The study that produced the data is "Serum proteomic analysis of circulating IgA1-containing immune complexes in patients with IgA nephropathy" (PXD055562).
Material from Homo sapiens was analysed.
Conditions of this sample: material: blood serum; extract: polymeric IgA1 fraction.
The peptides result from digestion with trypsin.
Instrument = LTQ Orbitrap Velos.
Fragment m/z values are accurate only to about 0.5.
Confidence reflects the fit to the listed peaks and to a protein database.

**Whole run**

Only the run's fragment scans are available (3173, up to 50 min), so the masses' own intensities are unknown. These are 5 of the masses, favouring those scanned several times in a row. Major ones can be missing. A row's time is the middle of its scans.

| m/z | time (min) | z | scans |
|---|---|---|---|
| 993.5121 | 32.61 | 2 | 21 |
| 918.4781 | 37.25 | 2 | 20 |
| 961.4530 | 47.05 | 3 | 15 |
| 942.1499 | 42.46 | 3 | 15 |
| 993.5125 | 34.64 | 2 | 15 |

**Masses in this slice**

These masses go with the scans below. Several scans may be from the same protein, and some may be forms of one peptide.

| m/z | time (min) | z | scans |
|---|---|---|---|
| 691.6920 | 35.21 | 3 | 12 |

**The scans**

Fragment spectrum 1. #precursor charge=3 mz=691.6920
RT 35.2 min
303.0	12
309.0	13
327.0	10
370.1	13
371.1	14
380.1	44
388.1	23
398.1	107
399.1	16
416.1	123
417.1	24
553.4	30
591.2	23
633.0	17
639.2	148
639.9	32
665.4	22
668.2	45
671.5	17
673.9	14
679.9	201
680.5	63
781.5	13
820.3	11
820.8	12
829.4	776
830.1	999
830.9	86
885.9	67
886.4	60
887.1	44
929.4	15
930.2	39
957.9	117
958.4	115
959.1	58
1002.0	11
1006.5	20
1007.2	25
Top candidate: HEEDYREALVTIKNDLK, 0.45
From: Dynein regulatory complex protein 11 (IQCA1, Q86XH1), if the peptide is right
Interpreted peaks: 930.2 is y8, 830.1 is b6, 416.1 is y7++ or b6++, 830.9 is b6 isotope

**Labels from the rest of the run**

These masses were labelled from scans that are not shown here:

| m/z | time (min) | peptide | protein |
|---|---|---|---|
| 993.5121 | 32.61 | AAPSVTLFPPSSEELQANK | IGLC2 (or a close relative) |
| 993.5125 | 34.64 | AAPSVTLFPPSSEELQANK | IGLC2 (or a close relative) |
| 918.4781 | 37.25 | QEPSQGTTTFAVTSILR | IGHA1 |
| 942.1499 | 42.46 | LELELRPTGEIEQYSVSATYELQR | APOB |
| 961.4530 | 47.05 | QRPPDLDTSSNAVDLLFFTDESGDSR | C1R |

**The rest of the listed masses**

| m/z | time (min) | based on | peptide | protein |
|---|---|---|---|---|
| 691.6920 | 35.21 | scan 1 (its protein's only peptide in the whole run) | HEEDYREALVTIKNDLK (only a guess) | IQCA1, if the peptide is right (rests on one peptide) |